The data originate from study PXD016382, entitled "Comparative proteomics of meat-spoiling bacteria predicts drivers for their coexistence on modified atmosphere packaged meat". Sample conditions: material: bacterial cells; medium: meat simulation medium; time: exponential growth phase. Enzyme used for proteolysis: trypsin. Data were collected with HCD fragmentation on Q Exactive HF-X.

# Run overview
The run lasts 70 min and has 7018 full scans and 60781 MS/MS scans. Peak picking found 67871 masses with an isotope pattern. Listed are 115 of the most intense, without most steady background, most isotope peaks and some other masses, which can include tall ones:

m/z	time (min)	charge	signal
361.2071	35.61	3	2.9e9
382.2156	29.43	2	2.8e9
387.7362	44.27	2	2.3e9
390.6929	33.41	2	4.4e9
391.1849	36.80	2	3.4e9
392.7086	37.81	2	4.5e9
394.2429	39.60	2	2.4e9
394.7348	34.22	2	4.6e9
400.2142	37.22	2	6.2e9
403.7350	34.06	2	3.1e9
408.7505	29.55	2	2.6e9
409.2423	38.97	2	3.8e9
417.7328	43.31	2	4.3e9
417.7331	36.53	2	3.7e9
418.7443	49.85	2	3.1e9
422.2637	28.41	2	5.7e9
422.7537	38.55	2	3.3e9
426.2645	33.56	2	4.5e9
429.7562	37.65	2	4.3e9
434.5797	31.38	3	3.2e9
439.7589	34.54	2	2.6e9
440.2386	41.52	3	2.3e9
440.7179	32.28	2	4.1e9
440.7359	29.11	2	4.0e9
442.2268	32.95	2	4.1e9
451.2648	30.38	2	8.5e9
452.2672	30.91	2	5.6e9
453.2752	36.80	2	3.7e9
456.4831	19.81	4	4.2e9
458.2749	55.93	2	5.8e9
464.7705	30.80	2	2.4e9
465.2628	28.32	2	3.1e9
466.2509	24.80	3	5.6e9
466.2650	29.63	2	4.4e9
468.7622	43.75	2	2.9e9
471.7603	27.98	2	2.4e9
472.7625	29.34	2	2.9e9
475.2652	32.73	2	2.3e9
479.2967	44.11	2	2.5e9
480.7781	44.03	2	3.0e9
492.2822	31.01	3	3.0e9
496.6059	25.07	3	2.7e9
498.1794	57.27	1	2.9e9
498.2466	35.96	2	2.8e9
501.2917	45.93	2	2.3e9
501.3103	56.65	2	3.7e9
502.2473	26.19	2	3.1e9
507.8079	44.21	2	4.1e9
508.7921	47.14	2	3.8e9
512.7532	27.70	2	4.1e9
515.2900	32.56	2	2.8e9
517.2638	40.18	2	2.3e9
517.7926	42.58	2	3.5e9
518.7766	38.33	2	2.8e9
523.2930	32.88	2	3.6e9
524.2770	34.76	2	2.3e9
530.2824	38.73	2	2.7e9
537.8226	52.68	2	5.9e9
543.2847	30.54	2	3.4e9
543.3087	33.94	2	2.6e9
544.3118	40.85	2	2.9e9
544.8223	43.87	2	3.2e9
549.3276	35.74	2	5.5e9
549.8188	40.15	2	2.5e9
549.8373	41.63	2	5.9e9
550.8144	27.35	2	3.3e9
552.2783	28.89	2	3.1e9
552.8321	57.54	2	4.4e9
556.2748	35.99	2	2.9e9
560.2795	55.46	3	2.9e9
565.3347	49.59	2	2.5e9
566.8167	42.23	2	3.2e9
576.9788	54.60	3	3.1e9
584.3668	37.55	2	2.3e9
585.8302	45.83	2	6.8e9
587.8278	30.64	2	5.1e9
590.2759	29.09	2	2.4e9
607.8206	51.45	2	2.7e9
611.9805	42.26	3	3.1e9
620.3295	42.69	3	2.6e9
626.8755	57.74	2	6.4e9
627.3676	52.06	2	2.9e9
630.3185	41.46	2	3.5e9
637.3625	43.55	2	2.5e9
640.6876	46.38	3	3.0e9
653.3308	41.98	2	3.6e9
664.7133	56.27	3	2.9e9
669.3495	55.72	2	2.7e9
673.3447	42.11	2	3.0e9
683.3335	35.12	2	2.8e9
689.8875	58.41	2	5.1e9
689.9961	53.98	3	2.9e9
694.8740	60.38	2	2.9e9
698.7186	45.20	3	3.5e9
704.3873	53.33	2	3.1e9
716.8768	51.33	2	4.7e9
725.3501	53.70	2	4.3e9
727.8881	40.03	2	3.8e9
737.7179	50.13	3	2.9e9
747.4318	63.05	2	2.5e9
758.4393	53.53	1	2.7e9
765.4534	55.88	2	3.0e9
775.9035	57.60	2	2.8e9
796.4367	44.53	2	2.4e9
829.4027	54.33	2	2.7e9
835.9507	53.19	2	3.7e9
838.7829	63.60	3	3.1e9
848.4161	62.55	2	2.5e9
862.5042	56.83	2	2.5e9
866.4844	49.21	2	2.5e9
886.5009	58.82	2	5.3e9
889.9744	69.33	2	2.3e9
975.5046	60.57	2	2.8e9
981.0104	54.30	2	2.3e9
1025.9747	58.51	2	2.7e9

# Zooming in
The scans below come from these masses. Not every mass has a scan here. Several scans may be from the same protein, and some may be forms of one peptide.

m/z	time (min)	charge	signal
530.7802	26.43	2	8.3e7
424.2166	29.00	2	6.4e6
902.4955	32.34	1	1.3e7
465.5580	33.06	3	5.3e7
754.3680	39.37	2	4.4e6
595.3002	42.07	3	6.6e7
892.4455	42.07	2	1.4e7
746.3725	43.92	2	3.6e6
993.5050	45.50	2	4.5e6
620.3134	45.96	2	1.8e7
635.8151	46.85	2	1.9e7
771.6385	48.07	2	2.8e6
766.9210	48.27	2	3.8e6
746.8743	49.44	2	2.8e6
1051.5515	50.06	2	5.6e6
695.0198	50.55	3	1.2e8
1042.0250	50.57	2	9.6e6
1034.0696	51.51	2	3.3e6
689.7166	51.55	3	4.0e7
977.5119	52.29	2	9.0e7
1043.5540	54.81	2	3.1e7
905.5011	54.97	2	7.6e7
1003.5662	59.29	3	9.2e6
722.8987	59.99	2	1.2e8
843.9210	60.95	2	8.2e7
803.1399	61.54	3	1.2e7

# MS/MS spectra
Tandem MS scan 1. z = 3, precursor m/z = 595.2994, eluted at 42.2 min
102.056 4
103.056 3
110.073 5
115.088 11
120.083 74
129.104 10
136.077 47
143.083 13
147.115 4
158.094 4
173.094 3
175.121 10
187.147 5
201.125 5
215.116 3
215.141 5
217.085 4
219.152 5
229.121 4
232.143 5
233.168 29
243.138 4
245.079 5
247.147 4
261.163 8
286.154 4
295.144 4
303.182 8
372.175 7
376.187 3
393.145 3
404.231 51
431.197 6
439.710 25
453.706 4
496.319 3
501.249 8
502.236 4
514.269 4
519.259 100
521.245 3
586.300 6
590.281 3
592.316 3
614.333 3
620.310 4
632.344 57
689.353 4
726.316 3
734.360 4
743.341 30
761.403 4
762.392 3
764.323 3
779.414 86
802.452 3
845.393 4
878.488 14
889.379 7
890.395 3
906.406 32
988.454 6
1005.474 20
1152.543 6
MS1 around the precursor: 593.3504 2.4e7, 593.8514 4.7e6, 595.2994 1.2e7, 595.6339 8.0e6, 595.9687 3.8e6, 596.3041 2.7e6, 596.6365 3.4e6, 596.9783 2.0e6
Rank 1: AAENKNDYVFIDTAGR, very strong
Source protein: Signal recognition particle protein (ffh, A0AB35FXU4)
Assignments: immonium E = 102.06; a2 = 115.09; immonium F = 120.08; immonium Y = 136.08; b2 = 143.08; y1-NH3 = 158.09; int. TA = 173.09; y1 = 175.12; int. ID-CO = 201.13; y2-NH3 = 215.12; int. DT = 217.09; int. VF-CO = 219.15; int. ID = 229.12; y2 = 232.14; int. FI-CO = 233.17; int. VF = 247.15; int. FI = 261.16; y3-NH3 = 286.15; y3 = 303.18; b7^2+ = 372.18; int. NDY = 393.15; y4 = 404.23; b8^2+ = 453.71; y5-H2O = 501.25; y5-NH3 = 502.24; b5 = 514.27; y5 = 519.26; int. KNDY = 521.25; y6-H2O = 614.33; y6 = 632.34; b7-NH3 = 726.32; b7 = 743.34; y7-H2O = 761.40; y7-NH3 = 762.39; y7 = 779.41; y8 = 878.49; b8-NH3 = 889.38; b8 = 906.41; b9-NH3 = 988.45; b9 = 1005.47; b10 = 1152.54

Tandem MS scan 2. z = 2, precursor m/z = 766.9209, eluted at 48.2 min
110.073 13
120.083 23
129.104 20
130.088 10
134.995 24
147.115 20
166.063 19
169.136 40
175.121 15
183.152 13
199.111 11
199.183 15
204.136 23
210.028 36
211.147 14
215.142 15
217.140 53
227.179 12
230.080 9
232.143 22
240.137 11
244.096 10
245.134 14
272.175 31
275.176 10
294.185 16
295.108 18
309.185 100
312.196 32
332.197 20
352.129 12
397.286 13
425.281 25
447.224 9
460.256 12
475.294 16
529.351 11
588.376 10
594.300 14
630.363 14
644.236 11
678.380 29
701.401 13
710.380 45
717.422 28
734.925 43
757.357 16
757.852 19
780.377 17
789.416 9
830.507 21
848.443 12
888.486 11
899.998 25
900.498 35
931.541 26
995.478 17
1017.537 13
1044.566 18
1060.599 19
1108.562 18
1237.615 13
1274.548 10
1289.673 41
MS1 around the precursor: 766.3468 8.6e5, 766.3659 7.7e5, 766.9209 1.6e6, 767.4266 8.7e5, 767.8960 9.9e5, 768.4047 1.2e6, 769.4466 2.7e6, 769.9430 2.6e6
Rank 1: IPTIIM[Oxidation]M[Oxidation]AGLQGAGK, very strong
Source protein: Signal recognition particle protein (ffh, A0AB35FXU4)
Assignments: y1-H2O = 129.10; y1-NH3 = 130.09; y1 = 147.12; a2 = 183.15; y2 = 204.14; b2 = 211.15; y3 = 275.18; b3-H2O = 294.19; b3 = 312.20; y4 = 332.20; a4 = 397.29; b4 = 425.28; y5 = 460.26; y7 = 630.36; y14-CH4SO^2+ = 678.38; y8 = 701.40; y14^2+ = 710.38; p-CH4SO^2+ = 734.93; y9 = 848.44; y10 = 995.48; y11-CH4SO = 1044.57; y11 = 1108.56

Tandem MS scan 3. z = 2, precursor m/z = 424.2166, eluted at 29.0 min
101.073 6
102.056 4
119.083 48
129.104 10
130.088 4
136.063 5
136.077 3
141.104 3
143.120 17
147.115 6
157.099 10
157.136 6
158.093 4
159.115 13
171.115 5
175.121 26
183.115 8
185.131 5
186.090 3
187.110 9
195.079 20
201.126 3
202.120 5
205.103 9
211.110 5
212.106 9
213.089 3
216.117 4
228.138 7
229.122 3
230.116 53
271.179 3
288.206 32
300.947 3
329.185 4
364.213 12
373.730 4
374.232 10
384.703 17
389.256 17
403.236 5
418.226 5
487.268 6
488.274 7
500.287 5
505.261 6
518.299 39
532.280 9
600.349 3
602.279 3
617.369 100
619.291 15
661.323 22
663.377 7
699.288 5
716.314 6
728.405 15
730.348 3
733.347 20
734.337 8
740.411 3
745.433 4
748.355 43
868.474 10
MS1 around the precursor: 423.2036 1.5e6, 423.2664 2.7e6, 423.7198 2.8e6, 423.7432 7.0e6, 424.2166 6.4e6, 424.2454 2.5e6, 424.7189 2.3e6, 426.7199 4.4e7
Rank 1: VSEEDLR, very strong
Source protein: Signal recognition particle protein (ffh, A0AB35FXU4)
Assignments: immonium E = 102.06; y1-NH3 = 158.09; a2 = 159.12; y1 = 175.12; b2 = 187.11; y2-NH3 = 271.18; y2 = 288.21; y3 = 403.24; y4 = 532.28; y5 = 661.32; y6-H2O = 730.35; y6 = 748.36
Apparently also in the isolation window: TQVETLR (2+, m/z 423.74): b2 = 230.12; b3 = 329.19; y3 = 389.26; y4 = 518.30; y5 = 617.37; y6 = 745.43

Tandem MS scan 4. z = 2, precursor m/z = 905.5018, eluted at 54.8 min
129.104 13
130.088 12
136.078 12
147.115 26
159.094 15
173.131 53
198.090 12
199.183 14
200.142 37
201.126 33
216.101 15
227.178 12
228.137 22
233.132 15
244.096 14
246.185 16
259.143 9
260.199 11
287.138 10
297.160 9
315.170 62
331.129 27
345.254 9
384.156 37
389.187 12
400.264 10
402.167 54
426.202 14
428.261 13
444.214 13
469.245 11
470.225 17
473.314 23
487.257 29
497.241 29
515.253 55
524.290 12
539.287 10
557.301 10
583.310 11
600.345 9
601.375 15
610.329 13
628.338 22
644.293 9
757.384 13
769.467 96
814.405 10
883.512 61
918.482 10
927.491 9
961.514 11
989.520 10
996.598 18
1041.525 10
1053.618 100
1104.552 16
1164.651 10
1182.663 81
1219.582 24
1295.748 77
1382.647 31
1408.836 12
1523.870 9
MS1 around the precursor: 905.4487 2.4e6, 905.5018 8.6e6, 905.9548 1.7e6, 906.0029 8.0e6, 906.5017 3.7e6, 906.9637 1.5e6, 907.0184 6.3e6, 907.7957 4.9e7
Rank 1: ASGADILEGLNPAQQVVK, very strong
Source protein: Signal recognition particle protein (ffh, A0AB35FXU4)
Assignments: y1-H2O = 129.10; y1-NH3 = 130.09; y1 = 147.12; b3-H2O = 198.09; int. IL-CO = 199.18; int. LN-CO = 200.14; b3 = 216.10; int. IL = 227.18; int. LN = 228.14; int. GAD = 244.10; y2 = 246.19; a4 = 259.14; b4 = 287.14; int. PAQ = 297.16; int. SGAD = 331.13; y3 = 345.25; b5-H2O = 384.16; b5 = 402.17; y4 = 473.31; a6 = 487.26; b6-H2O = 497.24; b6 = 515.25; int. PAQQV = 524.29; a7 = 600.35; y5 = 601.38; b7-H2O = 610.33; b7 = 628.34; b8 = 757.38; y7 = 769.47; b9 = 814.41; y8 = 883.51; b10 = 927.49; y9 = 996.60; y10 = 1053.62; y11-H2O = 1164.65; y11 = 1182.66; y12 = 1295.75; y13 = 1408.84; y14 = 1523.87

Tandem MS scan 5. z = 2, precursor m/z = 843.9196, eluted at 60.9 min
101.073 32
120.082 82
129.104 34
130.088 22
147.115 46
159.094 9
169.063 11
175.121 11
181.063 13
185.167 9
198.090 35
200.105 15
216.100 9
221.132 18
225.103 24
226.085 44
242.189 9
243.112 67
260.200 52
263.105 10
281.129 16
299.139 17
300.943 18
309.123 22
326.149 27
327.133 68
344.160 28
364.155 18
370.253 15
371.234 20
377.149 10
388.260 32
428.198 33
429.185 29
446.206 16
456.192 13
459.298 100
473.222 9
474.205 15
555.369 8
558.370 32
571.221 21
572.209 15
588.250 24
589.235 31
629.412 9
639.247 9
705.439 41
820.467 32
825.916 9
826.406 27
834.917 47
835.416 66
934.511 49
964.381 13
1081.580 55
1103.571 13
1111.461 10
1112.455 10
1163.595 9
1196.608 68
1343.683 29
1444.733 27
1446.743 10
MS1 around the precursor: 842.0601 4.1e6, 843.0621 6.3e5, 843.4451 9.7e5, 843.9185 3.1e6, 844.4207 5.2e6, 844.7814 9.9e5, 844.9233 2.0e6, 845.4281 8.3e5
Rank 1: QNTFDFNDFVAQLK, very strong
Source protein: Signal recognition particle protein (ffh, A0AB35FXU4)
Assignments: a1 = 101.07; immonium F = 120.08; y1-H2O = 129.10; y1-NH3 = 130.09; y1 = 147.12; int. NT-H2O = 198.09; int. AQ = 200.11; int. NT = 216.10; b2-H2O = 225.10; b2-NH3 = 226.09; y2-H2O = 242.19; b2 = 243.11; y2 = 260.20; int. FD = 263.11; b3-H2O = 326.15; b3-NH3 = 327.13; b3 = 344.16; int. TFD = 364.16; y3-NH3 = 371.23; int. DFN = 377.15; y3 = 388.26; y4 = 459.30; b4-H2O = 473.22; b4-NH3 = 474.21; y5 = 558.37; b5-H2O = 588.25; b5-NH3 = 589.24; y6 = 705.44; y7 = 820.47; p-H2O^2+ = 834.92; p-H2O^2+ M+1 = 835.42; y8 = 934.51; y9 = 1081.58; b9-H2O = 1111.46; b9-NH3 = 1112.46; y10 = 1196.61; y11 = 1343.68; y12 = 1444.73

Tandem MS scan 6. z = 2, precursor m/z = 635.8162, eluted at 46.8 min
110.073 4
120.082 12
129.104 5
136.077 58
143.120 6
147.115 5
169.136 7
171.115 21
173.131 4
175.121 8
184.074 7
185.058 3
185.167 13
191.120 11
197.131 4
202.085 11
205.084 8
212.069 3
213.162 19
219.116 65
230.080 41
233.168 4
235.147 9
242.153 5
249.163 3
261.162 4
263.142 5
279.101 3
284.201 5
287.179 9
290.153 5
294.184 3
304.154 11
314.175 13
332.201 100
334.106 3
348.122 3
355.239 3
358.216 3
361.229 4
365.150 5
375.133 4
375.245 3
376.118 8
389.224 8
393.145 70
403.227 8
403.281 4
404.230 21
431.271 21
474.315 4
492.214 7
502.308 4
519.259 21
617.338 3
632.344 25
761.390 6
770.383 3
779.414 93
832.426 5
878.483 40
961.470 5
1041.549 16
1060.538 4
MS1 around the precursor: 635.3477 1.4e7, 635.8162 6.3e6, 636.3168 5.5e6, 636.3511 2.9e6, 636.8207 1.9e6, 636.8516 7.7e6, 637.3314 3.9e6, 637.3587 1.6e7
Compared with scan 1, this peptide measures about 513.26 Da lighter. Recurring here: that scan's y1, y4, y5, y6, y7 and y8. Moved by the same mass: that scan's b7 to 230.08 (b2 here), b8 to 393.15 (b3 here), b9 to 492.21 (b4 here).
Rank 1: NDYVFIDTAGR, very strong
Source protein: Signal recognition particle protein (ffh, A0AB35FXU4)
Assignments: immonium F = 120.08; immonium Y = 136.08; y1 = 175.12; a2 = 202.09; b2-H2O = 212.07; b2 = 230.08; int. FI-CO = 233.17; int. YV-CO = 235.15; int. FI = 261.16; int. YV = 263.14; int. DY = 279.10; a3 = 365.15; b3-H2O = 375.13; b3-NH3 = 376.12; b3 = 393.15; y4 = 404.23; b4 = 492.21; y5 = 519.26; y6 = 632.34; y7 = 779.41; y8 = 878.48; y9 = 1041.55

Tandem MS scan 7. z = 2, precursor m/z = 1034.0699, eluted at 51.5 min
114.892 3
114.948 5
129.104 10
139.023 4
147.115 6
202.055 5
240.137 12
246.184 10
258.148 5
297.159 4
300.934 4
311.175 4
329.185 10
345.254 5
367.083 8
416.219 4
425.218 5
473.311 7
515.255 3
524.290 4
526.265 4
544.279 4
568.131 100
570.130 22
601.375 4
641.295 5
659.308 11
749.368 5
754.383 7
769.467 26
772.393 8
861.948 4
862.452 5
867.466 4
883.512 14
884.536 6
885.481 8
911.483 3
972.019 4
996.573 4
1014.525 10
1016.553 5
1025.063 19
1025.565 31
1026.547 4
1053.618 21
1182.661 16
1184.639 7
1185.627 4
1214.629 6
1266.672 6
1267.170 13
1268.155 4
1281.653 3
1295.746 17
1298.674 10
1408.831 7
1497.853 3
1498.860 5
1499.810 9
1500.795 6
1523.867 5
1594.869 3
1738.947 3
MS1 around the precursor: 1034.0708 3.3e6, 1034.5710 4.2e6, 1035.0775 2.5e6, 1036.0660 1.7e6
Compared with scan 4, this peptide measures about 257.14 Da heavier. The peaks in common include scan 4's y5, y7, y8, y10, y11, y12, y13 and y14. Moved by the same mass: scan 4's b4 to 544.28 (b6 here), b5 to 659.31 (b7 here), b6 to 772.39 (b8 here), b7 to 885.48 (b9 here), b8 to 1014.53 (b10 here).
Rank 1: EKASGADILEGLNPAQQVVK, very strong
Source protein: Signal recognition particle protein (ffh, A0AB35FXU4)
Assignments: y1-H2O = 129.10; y1 = 147.12; b2-H2O = 240.14; y2 = 246.18; b2 = 258.15; int. PAQ = 297.16; b3-H2O = 311.18; b3 = 329.19; y3 = 345.25; b4 = 416.22; int. PAQQ = 425.22; y4 = 473.31; int. PAQQV = 524.29; b6-H2O = 526.27; b6 = 544.28; y5 = 601.38; b7-H2O = 641.30; b7 = 659.31; b8-H2O = 754.38; y7 = 769.47; b8 = 772.39; b17^2+ = 861.95; b17^2+ M+1 = 862.45; b9-H2O = 867.47; y8 = 883.51; b9 = 885.48; b18^2+ = 911.48; b10 = 1014.53; p-H2O^2+ = 1025.06; p-NH3^2+ = 1025.57; y10 = 1053.62; y11 = 1182.66; b12 = 1184.64; b13-NH3 = 1281.65; y12 = 1295.75; b13 = 1298.67; y13 = 1408.83; y14 = 1523.87; y17 = 1738.95

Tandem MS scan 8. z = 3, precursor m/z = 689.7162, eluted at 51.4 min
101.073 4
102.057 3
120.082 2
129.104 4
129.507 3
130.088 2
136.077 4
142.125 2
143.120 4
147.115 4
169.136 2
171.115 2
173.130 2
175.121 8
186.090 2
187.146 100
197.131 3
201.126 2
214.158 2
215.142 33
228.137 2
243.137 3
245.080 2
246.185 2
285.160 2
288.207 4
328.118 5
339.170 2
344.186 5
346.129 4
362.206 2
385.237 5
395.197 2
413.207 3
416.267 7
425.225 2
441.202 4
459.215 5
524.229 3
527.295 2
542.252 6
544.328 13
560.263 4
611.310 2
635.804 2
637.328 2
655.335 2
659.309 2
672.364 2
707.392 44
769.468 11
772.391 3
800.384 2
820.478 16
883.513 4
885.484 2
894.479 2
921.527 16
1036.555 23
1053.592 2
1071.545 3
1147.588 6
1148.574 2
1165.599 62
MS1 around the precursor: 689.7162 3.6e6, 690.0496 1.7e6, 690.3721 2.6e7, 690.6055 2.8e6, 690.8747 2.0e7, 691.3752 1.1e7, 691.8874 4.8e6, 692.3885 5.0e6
The same neutral mass as scan 7, in a different charge state and at about the same time. Shared peaks include that scan's b7, b8, b9, y1, y2, y7 and y8.
Rank 1: EKASGADILEGLNPAQQVVK, very strong
Source protein: Signal recognition particle protein (ffh, A0AB35FXU4)
Assignments: immonium Q = 101.07; a1 = 102.06; y1-H2O = 129.10; y1-NH3 = 130.09; y1 = 147.12; y3^2+ = 173.13; y2 = 246.19; int. GLN = 285.16; y7^2+ = 385.24; b7 = 659.31; y7 = 769.47; b8 = 772.39; y8 = 883.51; b9 = 885.48; b11 = 1071.55
Apparently also in the isolation window: TIEDTIYQQLR (2+, m/z 690.37): y1 = 175.12; b2 = 215.14; y2 = 288.21; b3 = 344.19; y3 = 416.27; b4 = 459.22; y4 = 544.33; b5 = 560.26; y5 = 707.39; y6 = 820.48; y7 = 921.53; y8 = 1036.56; y9 = 1165.60

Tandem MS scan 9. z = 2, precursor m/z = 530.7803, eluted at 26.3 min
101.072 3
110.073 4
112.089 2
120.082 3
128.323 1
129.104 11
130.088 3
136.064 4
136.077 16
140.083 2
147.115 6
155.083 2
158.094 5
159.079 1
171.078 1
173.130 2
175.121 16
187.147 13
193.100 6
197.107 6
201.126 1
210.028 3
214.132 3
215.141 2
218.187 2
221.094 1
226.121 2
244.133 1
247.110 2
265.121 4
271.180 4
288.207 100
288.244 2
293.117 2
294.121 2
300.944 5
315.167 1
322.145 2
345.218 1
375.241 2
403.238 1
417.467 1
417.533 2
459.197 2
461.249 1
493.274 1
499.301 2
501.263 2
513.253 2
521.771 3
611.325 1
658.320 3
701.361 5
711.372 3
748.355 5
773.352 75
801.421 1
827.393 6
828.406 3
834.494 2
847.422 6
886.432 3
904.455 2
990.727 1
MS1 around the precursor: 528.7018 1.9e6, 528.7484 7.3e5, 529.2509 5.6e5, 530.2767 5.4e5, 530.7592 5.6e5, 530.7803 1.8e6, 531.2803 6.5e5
Against scan 3, this peptide measures about 213.13 Da heavier. Shared peaks include scan 3's y1, y2, y3 and y6.
Rank 1: GRVSEEDLR, moderate
Source protein: Signal recognition particle protein (ffh, A0AB35FXU4), if the peptide is right
Assignments: immonium R-NH3 = 112.09; y1-NH3 = 158.09; y1 = 175.12; b2-NH3 = 197.11; b2 = 214.13; y2-NH3 = 271.18; y2 = 288.21; y3 = 403.24; p-H2O^2+ = 521.77; b6 = 658.32; y6 = 748.36; b7 = 773.35; y7 = 847.42; b8 = 886.43

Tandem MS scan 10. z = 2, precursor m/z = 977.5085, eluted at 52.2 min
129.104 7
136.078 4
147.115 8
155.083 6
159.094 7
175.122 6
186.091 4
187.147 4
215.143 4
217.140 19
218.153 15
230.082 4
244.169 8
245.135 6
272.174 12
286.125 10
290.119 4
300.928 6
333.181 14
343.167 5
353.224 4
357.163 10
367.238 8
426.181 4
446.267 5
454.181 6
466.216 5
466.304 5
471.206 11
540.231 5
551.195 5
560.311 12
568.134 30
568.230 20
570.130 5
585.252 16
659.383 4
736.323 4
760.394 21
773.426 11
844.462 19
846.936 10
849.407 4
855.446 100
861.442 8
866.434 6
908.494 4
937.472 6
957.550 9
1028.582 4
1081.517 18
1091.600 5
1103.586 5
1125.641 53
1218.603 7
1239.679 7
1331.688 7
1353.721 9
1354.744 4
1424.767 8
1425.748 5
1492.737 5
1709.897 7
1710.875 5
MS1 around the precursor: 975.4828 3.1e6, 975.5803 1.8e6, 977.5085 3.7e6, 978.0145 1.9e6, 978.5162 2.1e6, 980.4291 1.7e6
Rank 1: MIPGMANNPALANVNIDAK, very strong
Source protein: Signal recognition particle protein (ffh, A0AB35FXU4)
Assignments: y1-H2O = 129.10; y1 = 147.12; int. PG = 155.08; int. AN = 186.09; a2 = 217.14; y2 = 218.15; b2 = 245.14; int. PGM = 286.13; y3 = 333.18; int. NID = 343.17; int. PALA = 353.22; int. PGMA = 357.16; y4 = 446.27; int. PGMAN = 471.21; y5 = 560.31; int. PGMANN = 585.25; y6 = 659.38; y7 = 773.43; y8 = 844.46; y17-NH3^2+ = 846.94; y17^2+ = 855.45; y9 = 957.55; y10 = 1028.58; y11 = 1125.64; y12 = 1239.68; y13 = 1353.72; y14 = 1424.77; y17 = 1709.90

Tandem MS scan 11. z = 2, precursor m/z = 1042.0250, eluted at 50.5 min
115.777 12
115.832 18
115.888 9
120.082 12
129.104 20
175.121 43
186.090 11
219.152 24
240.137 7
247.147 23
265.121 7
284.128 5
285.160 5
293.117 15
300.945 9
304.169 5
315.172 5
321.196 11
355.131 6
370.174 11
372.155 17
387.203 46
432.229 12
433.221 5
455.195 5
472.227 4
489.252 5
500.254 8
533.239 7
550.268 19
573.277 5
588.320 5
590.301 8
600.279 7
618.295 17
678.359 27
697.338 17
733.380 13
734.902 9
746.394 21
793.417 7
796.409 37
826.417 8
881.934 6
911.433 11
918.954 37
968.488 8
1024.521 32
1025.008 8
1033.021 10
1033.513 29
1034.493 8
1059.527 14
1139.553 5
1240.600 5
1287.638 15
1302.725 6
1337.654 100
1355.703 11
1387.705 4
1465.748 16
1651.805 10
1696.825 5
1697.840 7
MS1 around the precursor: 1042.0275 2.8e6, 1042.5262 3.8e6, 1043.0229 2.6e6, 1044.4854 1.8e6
Rank 1: FVGQGEKPTDLDVFYPDR, very strong
Source protein: Signal recognition particle protein (ffh, A0AB35FXU4)
Assignments: immonium F = 120.08; y1 = 175.12; int. GQ = 186.09; a2 = 219.15; b2 = 247.15; int. VGQ = 285.16; b3 = 304.17; int. GEK = 315.17; y3-NH3 = 370.17; int. GQGE = 372.16; y3 = 387.20; b4 = 432.23; b5-NH3 = 472.23; b5 = 489.25; y4-NH3 = 533.24; y4 = 550.27; a6 = 590.30; b6 = 618.30; y5 = 697.34; y12^2+ = 733.38; b7 = 746.39; y6 = 796.41; y14^2+ = 826.42; y15-NH3^2+ = 881.93; y7 = 911.43; y16^2+ = 918.95; y17^2+ = 968.49; y8 = 1024.52; p-H2O^2+ = 1033.02; p-NH3^2+ = 1033.51; b10 = 1059.53; y9 = 1139.55; y10 = 1240.60; b12 = 1287.64; y11 = 1337.65; y12 = 1465.75; y14 = 1651.81

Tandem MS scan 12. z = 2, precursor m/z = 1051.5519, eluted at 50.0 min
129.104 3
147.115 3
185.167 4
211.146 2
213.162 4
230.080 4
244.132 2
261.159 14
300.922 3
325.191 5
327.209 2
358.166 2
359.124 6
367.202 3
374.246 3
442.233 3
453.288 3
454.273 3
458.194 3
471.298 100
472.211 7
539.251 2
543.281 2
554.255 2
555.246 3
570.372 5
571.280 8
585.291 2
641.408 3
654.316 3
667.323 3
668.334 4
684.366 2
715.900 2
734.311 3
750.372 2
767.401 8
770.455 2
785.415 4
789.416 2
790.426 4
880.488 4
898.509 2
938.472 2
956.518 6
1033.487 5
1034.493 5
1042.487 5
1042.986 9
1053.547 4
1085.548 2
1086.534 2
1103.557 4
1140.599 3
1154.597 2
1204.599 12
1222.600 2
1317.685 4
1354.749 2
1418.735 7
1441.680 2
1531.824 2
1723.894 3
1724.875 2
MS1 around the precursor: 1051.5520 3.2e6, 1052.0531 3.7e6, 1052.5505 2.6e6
Rank 1: IVNDELTITM[Oxidation]GEEAVPLNK, very strong
Source protein: Signal recognition particle protein (ffh, A0AB35FXU4)
Assignments: y1-H2O = 129.10; y1 = 147.12; a2 = 185.17; int. PL = 211.15; b2 = 213.16; int. ND = 230.08; y2-NH3 = 244.13; y2 = 261.16; int. PLN = 325.19; b3 = 327.21; int. DEL = 358.17; int. NDE = 359.12; y3 = 374.25; b4 = 442.23; y4-H2O = 453.29; y4-NH3 = 454.27; int. VNDE = 458.19; y4 = 471.30; int. NDEL = 472.21; y10-H2O^2+ = 543.28; b5-NH3 = 554.26; y5 = 570.37; b5 = 571.28; y6 = 641.41; b6 = 684.37; b7-H2O = 767.40; y7 = 770.46; b7 = 785.42; b8-H2O = 880.49; b8 = 898.51; y9 = 956.52; y10-H2O = 1085.55; y10-NH3 = 1086.53; y10 = 1103.56; y11-CH4SO = 1140.60; y11 = 1204.60; y12 = 1317.69; y13 = 1418.74; y14 = 1531.82

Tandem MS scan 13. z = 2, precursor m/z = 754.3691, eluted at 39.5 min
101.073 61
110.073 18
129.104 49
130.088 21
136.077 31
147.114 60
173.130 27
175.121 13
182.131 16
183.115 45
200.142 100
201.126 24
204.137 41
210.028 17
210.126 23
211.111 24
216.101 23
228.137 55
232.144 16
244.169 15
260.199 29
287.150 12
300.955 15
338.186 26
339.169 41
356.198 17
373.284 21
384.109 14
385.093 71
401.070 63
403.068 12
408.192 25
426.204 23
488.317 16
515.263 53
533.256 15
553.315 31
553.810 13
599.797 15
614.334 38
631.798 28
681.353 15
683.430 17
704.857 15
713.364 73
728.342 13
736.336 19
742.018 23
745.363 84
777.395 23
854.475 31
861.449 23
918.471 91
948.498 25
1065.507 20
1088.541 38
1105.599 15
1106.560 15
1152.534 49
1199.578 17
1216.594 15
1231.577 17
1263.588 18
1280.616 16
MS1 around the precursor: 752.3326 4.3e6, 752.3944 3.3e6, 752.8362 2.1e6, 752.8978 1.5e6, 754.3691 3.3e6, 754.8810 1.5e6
Rank 1: QVQSM[Oxidation]GPM[Oxidation]EDLLK, very strong
Source protein: Signal recognition particle protein (ffh, A0AB35FXU4)
Assignments: a1 = 101.07; y1-H2O = 129.10; y1-NH3 = 130.09; y1 = 147.11; a2 = 200.14; b2-H2O = 210.13; b2-NH3 = 211.11; int. QS = 216.10; b2 = 228.14; y2 = 260.20; b3-H2O = 338.19; b3-NH3 = 339.17; b3 = 356.20; y3 = 373.28; b4-NH3 = 426.20; y4 = 488.32; y9^2+ = 533.26; y11-H2O^2+ = 631.80; p-H2O^2+ = 745.36; y8-CH4SO = 854.48; y7 = 861.45; y8 = 918.47; y9 = 1065.51; y10-CH4SO = 1088.54; y10 = 1152.53; y11-CH4SO = 1216.59

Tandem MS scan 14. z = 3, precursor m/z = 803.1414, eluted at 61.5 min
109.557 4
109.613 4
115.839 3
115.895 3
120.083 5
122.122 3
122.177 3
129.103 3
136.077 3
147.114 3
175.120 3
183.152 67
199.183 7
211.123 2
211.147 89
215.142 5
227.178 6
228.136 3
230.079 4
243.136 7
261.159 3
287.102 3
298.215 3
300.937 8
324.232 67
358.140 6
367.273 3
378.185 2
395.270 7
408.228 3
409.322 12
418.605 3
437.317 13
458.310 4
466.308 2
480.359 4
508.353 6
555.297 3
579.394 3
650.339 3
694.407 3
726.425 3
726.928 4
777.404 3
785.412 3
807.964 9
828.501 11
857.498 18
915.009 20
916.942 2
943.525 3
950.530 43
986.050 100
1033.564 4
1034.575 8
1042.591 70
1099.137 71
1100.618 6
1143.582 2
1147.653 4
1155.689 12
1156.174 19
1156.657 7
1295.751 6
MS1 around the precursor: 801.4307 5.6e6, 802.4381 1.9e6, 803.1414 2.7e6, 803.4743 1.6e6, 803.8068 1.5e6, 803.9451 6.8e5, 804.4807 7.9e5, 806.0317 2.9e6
Rank 1: PLLIAADVYRPAAIDQLEILGR, very strong
Source protein: Signal recognition particle protein (ffh, A0AB35FXU4)
Assignments: immonium Y = 136.08; y1 = 175.12; a2 = 183.15; int. LL-CO = 199.18; b2 = 211.15; int. LE-CO = 215.14; int. LL = 227.18; int. LE = 243.14; int. LIA = 298.22; b3 = 324.23; a4 = 409.32; b4 = 437.32; y4 = 458.31; a5 = 480.36; b5 = 508.35; b6 = 579.39; y13^2+ = 726.43; y13^2+ M+1 = 726.93; y14^2+ = 807.96; y7 = 828.50; y15^2+ = 857.50; y16^2+ = 915.01; y8 = 943.53; y17^2+ = 950.53; y18^2+ = 986.05; y19^2+ = 1042.59; y20^2+ = 1099.14; y21^2+ = 1155.69; y12 = 1295.75

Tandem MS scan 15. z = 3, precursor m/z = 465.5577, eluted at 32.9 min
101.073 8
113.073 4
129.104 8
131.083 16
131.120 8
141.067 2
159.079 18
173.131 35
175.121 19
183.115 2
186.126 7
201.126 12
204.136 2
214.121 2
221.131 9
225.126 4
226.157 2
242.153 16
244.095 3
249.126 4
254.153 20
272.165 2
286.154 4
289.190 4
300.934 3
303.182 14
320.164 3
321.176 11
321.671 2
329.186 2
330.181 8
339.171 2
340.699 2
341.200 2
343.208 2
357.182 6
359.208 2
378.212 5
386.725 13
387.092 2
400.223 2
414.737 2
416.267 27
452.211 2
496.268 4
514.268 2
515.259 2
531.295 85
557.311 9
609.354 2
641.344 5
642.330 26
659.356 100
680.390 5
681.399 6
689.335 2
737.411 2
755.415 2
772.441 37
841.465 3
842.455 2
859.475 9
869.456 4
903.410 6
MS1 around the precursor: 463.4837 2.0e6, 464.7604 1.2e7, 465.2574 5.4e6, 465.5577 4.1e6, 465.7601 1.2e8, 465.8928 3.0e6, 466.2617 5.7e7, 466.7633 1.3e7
Rank 1: not identified

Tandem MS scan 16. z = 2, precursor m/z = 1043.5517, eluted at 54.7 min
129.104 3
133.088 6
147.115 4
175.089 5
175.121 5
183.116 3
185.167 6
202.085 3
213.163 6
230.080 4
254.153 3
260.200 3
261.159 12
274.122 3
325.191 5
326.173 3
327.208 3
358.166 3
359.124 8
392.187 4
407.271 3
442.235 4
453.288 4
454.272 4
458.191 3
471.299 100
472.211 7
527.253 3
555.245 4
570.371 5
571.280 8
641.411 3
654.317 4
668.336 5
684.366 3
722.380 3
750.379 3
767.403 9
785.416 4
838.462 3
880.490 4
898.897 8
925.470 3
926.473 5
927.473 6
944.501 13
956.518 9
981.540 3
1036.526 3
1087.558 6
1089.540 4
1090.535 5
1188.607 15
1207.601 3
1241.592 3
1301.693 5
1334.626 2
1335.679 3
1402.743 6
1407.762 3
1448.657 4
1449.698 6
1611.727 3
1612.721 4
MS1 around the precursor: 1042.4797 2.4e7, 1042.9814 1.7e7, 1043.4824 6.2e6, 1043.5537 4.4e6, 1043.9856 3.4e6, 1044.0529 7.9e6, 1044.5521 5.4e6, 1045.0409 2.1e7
Compared with scan 12, this peptide measures about 16.00 Da lighter. Recurring here: that scan's b6, b7, y1, y2, y4, y5, y6 and y9. Moved by the same mass: scan 12's y10 to 1087.56, y11 to 1188.61, y12 to 1301.69, y13 to 1402.74.
Rank 1: IVNDELTITMGEEAVPLNK, very strong
Source protein: Signal recognition particle protein (ffh, A0AB35FXU4)
Assignments: y1-H2O = 129.10; y1 = 147.12; a2 = 185.17; int. ND-CO = 202.09; b2 = 213.16; int. ND = 230.08; y2 = 261.16; int. PLN = 325.19; b3 = 327.21; int. DEL = 358.17; int. NDE = 359.12; b4 = 442.24; y4-H2O = 453.29; y4-NH3 = 454.27; int. VNDE = 458.19; y4 = 471.30; int. NDEL = 472.21; y5 = 570.37; b5 = 571.28; y6 = 641.41; b6 = 684.37; b7-H2O = 767.40; b7 = 785.42; b8-H2O = 880.49; y9 = 956.52; b9-H2O = 981.54; y10 = 1087.56; y11 = 1188.61; y12 = 1301.69; y13 = 1402.74

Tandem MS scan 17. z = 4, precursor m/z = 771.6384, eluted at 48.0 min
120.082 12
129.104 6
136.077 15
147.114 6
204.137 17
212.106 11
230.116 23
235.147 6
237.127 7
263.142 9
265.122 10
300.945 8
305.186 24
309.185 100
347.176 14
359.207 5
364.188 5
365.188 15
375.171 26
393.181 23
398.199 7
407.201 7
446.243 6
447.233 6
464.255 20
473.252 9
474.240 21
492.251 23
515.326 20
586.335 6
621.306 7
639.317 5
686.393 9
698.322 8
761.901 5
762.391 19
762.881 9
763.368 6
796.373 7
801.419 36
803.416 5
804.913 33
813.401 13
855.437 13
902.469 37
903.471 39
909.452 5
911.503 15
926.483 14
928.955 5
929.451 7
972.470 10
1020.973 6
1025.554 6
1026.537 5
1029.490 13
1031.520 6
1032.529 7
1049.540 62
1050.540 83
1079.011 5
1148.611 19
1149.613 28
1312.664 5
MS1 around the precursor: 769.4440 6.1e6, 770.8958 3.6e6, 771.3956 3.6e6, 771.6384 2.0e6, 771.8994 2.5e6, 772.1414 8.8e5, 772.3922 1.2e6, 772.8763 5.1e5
Rank 1: QFSHLEAIVNSM[Oxidation]TPAEREDPDLINPSR via the M+1 peak, strong
Source protein: Signal recognition particle protein (ffh, A0AB35FXU4)
Assignments: immonium F = 120.08; y4^2+ = 237.13; y3 = 359.21; b7-H2O^2+ = 398.20; b7^2+ = 407.20; y4 = 473.25; y5 = 586.34; b7-NH3 = 796.37; y14^2+ = 804.91; b7 = 813.40; y15^2+ = 855.44; b8-NH3 = 909.45; y8 = 911.50; b8 = 926.48; y16^2+ = 928.96; y16^2+ M+1 = 929.45; y17^2+ = 972.47; y18-NH3^2+ = 1020.97; b9 = 1025.55; y9 = 1026.54; y18^2+ = 1029.49; y19^2+ = 1079.01

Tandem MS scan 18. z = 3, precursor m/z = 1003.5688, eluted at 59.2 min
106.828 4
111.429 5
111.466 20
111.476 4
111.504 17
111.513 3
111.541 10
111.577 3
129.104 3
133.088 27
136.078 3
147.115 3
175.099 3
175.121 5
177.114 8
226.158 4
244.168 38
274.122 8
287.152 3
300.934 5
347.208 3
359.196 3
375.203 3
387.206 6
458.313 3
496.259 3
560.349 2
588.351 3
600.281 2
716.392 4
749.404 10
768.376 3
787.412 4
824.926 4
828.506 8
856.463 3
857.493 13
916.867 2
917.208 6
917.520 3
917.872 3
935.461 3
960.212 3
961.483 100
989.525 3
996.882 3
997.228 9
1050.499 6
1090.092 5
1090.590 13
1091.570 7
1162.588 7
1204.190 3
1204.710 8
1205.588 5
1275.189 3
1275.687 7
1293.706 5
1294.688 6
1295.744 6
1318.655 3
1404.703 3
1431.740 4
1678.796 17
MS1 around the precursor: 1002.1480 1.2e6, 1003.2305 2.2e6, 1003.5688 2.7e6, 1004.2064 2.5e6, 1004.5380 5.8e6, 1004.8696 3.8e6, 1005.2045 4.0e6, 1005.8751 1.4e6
Rank 1: EENARPLLIAADVYRPAAIDQLEILGR via the M+2 peak, weak
Source protein: Signal recognition particle protein (ffh, A0AB35FXU4), if the peptide is right
Assignments: immonium Y = 136.08; y1 = 175.12; y4 = 458.31; b5 = 600.28; y7 = 828.51; b15^2+ = 856.46; y15^2+ = 857.49; y25^3+ = 916.87; y25^3+ M+1 = 917.21; p-H2O^3+ = 996.88; p-NH3^3+ = 997.23; b20^2+ = 1090.09; b10-NH3 = 1090.59; y22^2+ = 1204.19; b23^2+ = 1275.19; b12-H2O = 1275.69; b12 = 1293.71; y12 = 1295.74

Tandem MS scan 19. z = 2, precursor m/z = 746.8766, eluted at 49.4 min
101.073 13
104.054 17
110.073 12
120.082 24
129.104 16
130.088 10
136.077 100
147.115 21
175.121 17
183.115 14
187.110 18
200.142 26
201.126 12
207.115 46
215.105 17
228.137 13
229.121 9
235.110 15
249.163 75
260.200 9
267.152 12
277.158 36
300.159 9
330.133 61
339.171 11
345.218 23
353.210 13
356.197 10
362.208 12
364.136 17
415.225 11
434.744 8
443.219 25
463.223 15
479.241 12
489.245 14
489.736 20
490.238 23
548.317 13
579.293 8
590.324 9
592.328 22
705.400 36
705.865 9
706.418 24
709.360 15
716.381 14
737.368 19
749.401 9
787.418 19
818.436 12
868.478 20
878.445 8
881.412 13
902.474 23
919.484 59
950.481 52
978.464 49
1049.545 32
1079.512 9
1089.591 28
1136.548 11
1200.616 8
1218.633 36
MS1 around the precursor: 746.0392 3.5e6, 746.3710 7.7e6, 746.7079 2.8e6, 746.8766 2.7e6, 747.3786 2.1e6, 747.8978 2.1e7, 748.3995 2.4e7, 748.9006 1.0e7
Rank 1: QVQSM[Oxidation]GPMEDLLK via the M+1 peak, moderate
Source protein: Signal recognition particle protein (ffh, A0AB35FXU4), if the peptide is right
Assignments: a1 = 101.07; immonium M = 104.05; y1-H2O = 129.10; y1-NH3 = 130.09; y1 = 147.12; a2 = 200.14; b2 = 228.14; y2 = 260.20; b3-NH3 = 339.17; b3 = 356.20; p-H2O^2+ = 737.37; y8 = 902.47; y10 = 1136.55

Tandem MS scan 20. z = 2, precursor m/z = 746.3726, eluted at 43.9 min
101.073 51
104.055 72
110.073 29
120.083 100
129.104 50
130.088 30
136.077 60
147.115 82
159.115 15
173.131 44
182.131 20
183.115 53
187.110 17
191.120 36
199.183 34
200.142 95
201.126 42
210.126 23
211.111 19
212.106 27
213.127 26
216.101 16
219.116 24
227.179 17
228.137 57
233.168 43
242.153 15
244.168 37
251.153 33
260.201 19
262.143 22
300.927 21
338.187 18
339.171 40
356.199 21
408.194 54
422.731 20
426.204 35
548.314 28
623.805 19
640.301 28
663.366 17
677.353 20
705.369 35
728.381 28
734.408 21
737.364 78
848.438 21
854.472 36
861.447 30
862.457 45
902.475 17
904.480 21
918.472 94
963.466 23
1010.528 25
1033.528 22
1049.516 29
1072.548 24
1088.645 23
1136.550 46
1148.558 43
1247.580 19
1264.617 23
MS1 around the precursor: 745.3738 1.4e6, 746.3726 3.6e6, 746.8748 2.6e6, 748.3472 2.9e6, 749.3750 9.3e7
Against scan 13, the neutral mass is about 15.99 Da lighter. Shared peaks include scan 13's b2, b3, y1, y2, y7 and y8. Shifted by that mass: that scan's y9 to 1049.52, y10 to 1136.55.
Rank 1: QVQSMGPM[Oxidation]EDLLK, very strong
Source protein: Signal recognition particle protein (ffh, A0AB35FXU4)
Assignments: a1 = 101.07; immonium M = 104.06; y1-H2O = 129.10; y1-NH3 = 130.09; y1 = 147.12; a2 = 200.14; b2-H2O = 210.13; b2-NH3 = 211.11; b2 = 228.14; y2 = 260.20; b3-H2O = 338.19; b3-NH3 = 339.17; b3 = 356.20; b4-NH3 = 426.20; y11-H2O^2+ = 623.81; p-H2O^2+ = 737.36; y8-CH4SO = 854.47; y7 = 861.45; y8 = 918.47; y9 = 1049.52; y10-CH4SO = 1072.55; y10 = 1136.55; y11-NH3 = 1247.58; y11 = 1264.62

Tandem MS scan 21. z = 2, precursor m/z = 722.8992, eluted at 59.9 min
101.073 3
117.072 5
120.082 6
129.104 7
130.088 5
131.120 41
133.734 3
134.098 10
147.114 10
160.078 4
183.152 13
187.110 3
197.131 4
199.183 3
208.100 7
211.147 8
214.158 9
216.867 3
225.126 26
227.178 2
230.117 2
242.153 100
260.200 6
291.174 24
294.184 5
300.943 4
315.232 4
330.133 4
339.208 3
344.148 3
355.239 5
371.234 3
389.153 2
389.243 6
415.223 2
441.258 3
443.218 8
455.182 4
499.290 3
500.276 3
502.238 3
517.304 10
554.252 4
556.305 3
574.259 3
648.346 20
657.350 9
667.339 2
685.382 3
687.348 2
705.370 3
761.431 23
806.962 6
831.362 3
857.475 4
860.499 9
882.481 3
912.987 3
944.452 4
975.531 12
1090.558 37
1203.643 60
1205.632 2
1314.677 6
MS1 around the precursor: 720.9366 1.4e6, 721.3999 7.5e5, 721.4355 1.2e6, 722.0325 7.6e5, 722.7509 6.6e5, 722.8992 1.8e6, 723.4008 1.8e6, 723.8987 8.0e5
Rank 1: LQIDDVLMQELK, very strong
Source protein: Signal recognition particle protein (ffh, A0AB35FXU4)
Assignments: immonium Q = 101.07; y1-H2O = 129.10; y1-NH3 = 130.09; y1 = 147.11; a2 = 214.16; b2-NH3 = 225.13; b2 = 242.15; y2 = 260.20; int. DDV = 330.13; int. IDD = 344.15; b3 = 355.24; y3-H2O = 371.23; int. MQE = 389.15; y3 = 389.24; int. IDDV = 443.22; y4-H2O = 499.29; y4-NH3 = 500.28; int. LMQE = 502.24; y4 = 517.30; y5 = 648.35; y11-H2O^2+ = 657.35; b6-NH3 = 667.34; y6 = 761.43; y7 = 860.50; y8 = 975.53; y9 = 1090.56; y10 = 1203.64; y11-NH3 = 1314.68

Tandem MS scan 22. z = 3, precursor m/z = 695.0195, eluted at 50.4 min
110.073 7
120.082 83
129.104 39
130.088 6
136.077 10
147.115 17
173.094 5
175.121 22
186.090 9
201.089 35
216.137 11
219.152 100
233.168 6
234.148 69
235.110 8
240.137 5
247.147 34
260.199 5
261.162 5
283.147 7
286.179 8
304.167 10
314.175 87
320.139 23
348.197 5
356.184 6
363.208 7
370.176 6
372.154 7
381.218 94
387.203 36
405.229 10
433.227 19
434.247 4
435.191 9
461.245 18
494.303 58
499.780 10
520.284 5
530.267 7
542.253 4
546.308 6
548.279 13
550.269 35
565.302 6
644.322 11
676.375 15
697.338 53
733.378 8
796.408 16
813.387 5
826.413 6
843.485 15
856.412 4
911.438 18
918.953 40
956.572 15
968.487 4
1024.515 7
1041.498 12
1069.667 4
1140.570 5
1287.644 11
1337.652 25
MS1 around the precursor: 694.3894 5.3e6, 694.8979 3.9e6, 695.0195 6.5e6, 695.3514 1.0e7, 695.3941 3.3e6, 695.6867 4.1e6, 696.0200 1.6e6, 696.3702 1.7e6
Same neutral mass as scan 11, at another charge and at about the same time. Recurring here: that scan's y6, y7, y8, y11, y12^2+, y14^2+, y16^2+ and y17^2+.
Rank 1: FVGQGEKPTDLDVFYPDR, very strong
Source protein: Signal recognition particle protein (ffh, A0AB35FXU4)
Assignments: immonium F = 120.08; immonium Y = 136.08; y1 = 175.12; int. GQ = 186.09; a2 = 219.15; b2 = 247.15; b3 = 304.17; y3-NH3 = 370.18; int. GQGE = 372.15; y3 = 387.20; b10^2+ = 530.27; int. PTDLD = 542.25; y4 = 550.27; b12^2+ = 644.32; y5 = 697.34; y12^2+ = 733.38; y6 = 796.41; y14^2+ = 826.41; y7 = 911.44; y16^2+ = 918.95; y17^2+ = 968.49; y8 = 1024.52; b12 = 1287.64; y11 = 1337.65

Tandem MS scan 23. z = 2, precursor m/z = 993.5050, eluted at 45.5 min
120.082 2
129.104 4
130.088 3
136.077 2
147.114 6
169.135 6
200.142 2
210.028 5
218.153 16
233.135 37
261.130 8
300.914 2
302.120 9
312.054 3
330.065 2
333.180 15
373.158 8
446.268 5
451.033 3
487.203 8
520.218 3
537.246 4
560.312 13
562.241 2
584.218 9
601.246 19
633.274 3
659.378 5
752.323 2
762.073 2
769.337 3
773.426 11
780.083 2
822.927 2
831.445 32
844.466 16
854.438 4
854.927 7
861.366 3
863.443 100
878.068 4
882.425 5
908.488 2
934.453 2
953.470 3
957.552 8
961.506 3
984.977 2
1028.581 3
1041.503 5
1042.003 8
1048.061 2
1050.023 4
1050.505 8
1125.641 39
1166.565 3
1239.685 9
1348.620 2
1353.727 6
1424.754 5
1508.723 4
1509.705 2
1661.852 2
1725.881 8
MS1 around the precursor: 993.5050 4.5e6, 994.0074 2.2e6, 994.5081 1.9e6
Relative to scan 10, this peptide measures about 31.99 Da heavier. The peaks in common include that scan's y7, y8, y9, y10, y11, y12, y13 and y14.
Rank 1: M[Oxidation]IPGM[Oxidation]ANNPALANVNIDAK, very strong
Source protein: Signal recognition particle protein (ffh, A0AB35FXU4)
Assignments: y1-H2O = 129.10; y1-NH3 = 130.09; y1 = 147.11; y2-H2O = 200.14; y2 = 218.15; a2 = 233.14; b2 = 261.13; int. PGM[Oxidation] = 302.12; y3 = 333.18; int. PGM[Oxidation]A = 373.16; y4 = 446.27; int. PGM[Oxidation]AN = 487.20; y5 = 560.31; b5 = 562.24; int. PGM[Oxidation]ANN = 601.25; b6 = 633.27; y6 = 659.38; y7 = 773.43; y17-CH4SO^2+ = 831.45; y8 = 844.47; y17-H2O^2+ = 854.44; y17-NH3^2+ = 854.93; b8 = 861.37; y17^2+ = 863.44; y9 = 957.55; p-CH4SO^2+ = 961.51; y10 = 1028.58; y11 = 1125.64; y12 = 1239.69; y13 = 1353.73; y14 = 1424.75; y17 = 1725.88

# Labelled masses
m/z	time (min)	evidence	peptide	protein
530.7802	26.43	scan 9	GRVSEEDLR (uncertain)	ffh, if the peptide is right
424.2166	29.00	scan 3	VSEEDLR	ffh
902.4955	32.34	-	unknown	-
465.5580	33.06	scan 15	unknown	-
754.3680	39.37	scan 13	QVQSM[Oxidation]GPM[Oxidation]EDLLK	ffh
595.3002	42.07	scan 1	AAENKNDYVFIDTAGR	ffh
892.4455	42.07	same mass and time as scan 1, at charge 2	AAENKNDYVFIDTAGR	ffh
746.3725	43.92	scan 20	QVQSMGPM[Oxidation]EDLLK	ffh
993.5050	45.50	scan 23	M[Oxidation]IPGM[Oxidation]ANNPALANVNIDAK	ffh
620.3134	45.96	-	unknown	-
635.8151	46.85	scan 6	NDYVFIDTAGR	ffh
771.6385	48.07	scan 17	QFSHLEAIVNSM[Oxidation]TPAEREDPDLINPSR via the M+1 peak	ffh
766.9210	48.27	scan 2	IPTIIM[Oxidation]M[Oxidation]AGLQGAGK	ffh
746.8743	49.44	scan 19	QVQSM[Oxidation]GPMEDLLK via the M+1 peak (uncertain)	ffh, if the peptide is right
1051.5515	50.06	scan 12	IVNDELTITM[Oxidation]GEEAVPLNK	ffh
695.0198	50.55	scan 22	FVGQGEKPTDLDVFYPDR	ffh
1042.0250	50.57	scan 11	FVGQGEKPTDLDVFYPDR	ffh
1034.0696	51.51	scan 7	EKASGADILEGLNPAQQVVK	ffh
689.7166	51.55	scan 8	EKASGADILEGLNPAQQVVK	ffh
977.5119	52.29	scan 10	MIPGMANNPALANVNIDAK	ffh
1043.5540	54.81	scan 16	IVNDELTITMGEEAVPLNK	ffh
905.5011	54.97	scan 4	ASGADILEGLNPAQQVVK	ffh
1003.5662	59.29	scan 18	EENARPLLIAADVYRPAAIDQLEILGR via the M+2 peak (uncertain)	ffh, if the peptide is right
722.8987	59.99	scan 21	LQIDDVLMQELK	ffh
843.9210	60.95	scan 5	QNTFDFNDFVAQLK	ffh
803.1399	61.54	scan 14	PLLIAADVYRPAAIDQLEILGR	ffh

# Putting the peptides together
- Scans 1, 2, 3, 4, 5, 6, 7, 8, 10, 11, 12, 13, 14, 16, 17, 20, 21, 22 and 23: 14 peptides of Signal recognition particle protein (ffh, A0AB35FXU4). These scans cover residues 23-29, 58-96, 100-114, 133-154, 180-207, 273-290 and 326-398 of its 488 residues. Scans 9, 18 and 19 may belong here too.